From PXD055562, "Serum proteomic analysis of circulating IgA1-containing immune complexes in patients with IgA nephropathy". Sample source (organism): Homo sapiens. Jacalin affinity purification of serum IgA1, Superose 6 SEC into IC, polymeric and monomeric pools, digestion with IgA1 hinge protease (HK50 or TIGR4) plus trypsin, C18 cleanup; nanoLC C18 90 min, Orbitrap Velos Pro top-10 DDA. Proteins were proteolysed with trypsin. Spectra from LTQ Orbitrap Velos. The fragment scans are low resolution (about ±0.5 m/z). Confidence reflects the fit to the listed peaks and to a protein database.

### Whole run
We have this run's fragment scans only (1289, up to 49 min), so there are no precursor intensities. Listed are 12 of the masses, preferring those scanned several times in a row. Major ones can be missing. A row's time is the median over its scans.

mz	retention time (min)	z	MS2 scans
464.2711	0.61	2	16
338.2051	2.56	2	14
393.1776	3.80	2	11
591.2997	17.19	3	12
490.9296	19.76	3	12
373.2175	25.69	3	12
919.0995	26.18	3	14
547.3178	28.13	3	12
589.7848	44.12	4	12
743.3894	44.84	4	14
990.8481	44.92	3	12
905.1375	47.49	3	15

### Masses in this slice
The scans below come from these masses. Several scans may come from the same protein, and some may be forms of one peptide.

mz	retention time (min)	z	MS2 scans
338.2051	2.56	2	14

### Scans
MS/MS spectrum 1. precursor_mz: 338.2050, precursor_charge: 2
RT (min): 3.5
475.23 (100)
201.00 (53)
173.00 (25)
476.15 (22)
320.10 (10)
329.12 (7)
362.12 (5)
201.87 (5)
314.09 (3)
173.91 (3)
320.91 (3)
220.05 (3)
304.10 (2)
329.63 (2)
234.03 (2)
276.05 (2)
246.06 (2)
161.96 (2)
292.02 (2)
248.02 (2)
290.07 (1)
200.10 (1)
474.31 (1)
Interpreted peaks: none made
Proposed peptide: no reliable match

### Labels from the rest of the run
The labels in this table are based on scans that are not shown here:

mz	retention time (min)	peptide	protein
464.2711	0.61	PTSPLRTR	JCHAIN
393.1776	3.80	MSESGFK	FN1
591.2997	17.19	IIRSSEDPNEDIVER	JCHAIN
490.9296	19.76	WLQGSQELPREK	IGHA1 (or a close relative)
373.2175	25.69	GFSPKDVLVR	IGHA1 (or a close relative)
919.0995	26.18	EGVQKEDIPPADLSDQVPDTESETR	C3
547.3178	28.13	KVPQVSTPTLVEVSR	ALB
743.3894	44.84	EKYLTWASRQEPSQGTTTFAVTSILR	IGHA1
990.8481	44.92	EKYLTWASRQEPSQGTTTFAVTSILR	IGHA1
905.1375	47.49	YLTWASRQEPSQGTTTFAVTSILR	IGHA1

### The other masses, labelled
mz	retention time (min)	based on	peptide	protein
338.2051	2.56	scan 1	unlabelled	-
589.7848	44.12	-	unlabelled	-